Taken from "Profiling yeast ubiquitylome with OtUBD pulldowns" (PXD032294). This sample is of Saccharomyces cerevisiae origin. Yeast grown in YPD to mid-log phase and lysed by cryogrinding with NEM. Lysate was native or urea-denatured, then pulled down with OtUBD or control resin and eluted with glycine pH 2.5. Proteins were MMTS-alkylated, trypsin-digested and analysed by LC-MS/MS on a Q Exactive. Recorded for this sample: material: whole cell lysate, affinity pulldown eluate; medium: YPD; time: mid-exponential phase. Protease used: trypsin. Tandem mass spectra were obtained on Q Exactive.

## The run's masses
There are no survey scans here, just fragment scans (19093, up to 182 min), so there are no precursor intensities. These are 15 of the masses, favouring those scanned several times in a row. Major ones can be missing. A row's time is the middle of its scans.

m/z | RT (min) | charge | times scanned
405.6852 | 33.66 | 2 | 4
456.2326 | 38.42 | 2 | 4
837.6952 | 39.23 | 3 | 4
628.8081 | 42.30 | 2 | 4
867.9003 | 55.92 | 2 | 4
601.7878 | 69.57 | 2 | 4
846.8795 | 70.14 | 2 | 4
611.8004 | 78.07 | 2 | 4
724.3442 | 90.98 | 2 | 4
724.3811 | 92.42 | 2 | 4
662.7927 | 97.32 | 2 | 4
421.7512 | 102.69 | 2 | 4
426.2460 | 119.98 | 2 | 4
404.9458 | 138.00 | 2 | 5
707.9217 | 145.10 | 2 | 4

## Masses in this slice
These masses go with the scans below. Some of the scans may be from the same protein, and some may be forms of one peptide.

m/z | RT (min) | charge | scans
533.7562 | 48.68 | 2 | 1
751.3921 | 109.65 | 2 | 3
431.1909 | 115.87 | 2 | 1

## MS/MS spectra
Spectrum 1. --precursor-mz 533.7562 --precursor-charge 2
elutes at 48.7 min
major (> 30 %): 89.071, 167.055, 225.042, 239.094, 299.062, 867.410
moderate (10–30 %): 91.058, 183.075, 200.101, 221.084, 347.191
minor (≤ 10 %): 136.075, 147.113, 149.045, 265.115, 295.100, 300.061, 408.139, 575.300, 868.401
Identified fragments: no assignments
Peptide matches: unidentified

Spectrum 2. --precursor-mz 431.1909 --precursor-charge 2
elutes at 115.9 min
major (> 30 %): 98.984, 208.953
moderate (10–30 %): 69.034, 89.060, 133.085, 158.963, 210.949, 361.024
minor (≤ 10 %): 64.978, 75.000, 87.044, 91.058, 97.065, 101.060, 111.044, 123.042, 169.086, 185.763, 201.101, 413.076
Identified fragments: no assignments
Peptide matches: no peptide assigned

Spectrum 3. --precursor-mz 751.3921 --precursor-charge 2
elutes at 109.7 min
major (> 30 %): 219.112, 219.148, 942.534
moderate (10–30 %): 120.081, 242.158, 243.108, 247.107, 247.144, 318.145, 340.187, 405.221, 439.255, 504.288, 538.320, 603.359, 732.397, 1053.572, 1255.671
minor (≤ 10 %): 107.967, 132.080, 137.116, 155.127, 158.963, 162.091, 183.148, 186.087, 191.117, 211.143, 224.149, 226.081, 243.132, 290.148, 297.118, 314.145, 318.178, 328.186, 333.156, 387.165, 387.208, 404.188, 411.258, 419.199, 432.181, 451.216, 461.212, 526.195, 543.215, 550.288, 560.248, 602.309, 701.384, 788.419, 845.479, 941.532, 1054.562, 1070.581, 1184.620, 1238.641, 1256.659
Identified fragments: no assignments
Peptide matches: none found

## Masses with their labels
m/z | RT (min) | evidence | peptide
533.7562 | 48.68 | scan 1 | no label
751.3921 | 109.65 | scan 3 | no label
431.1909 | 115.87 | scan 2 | no label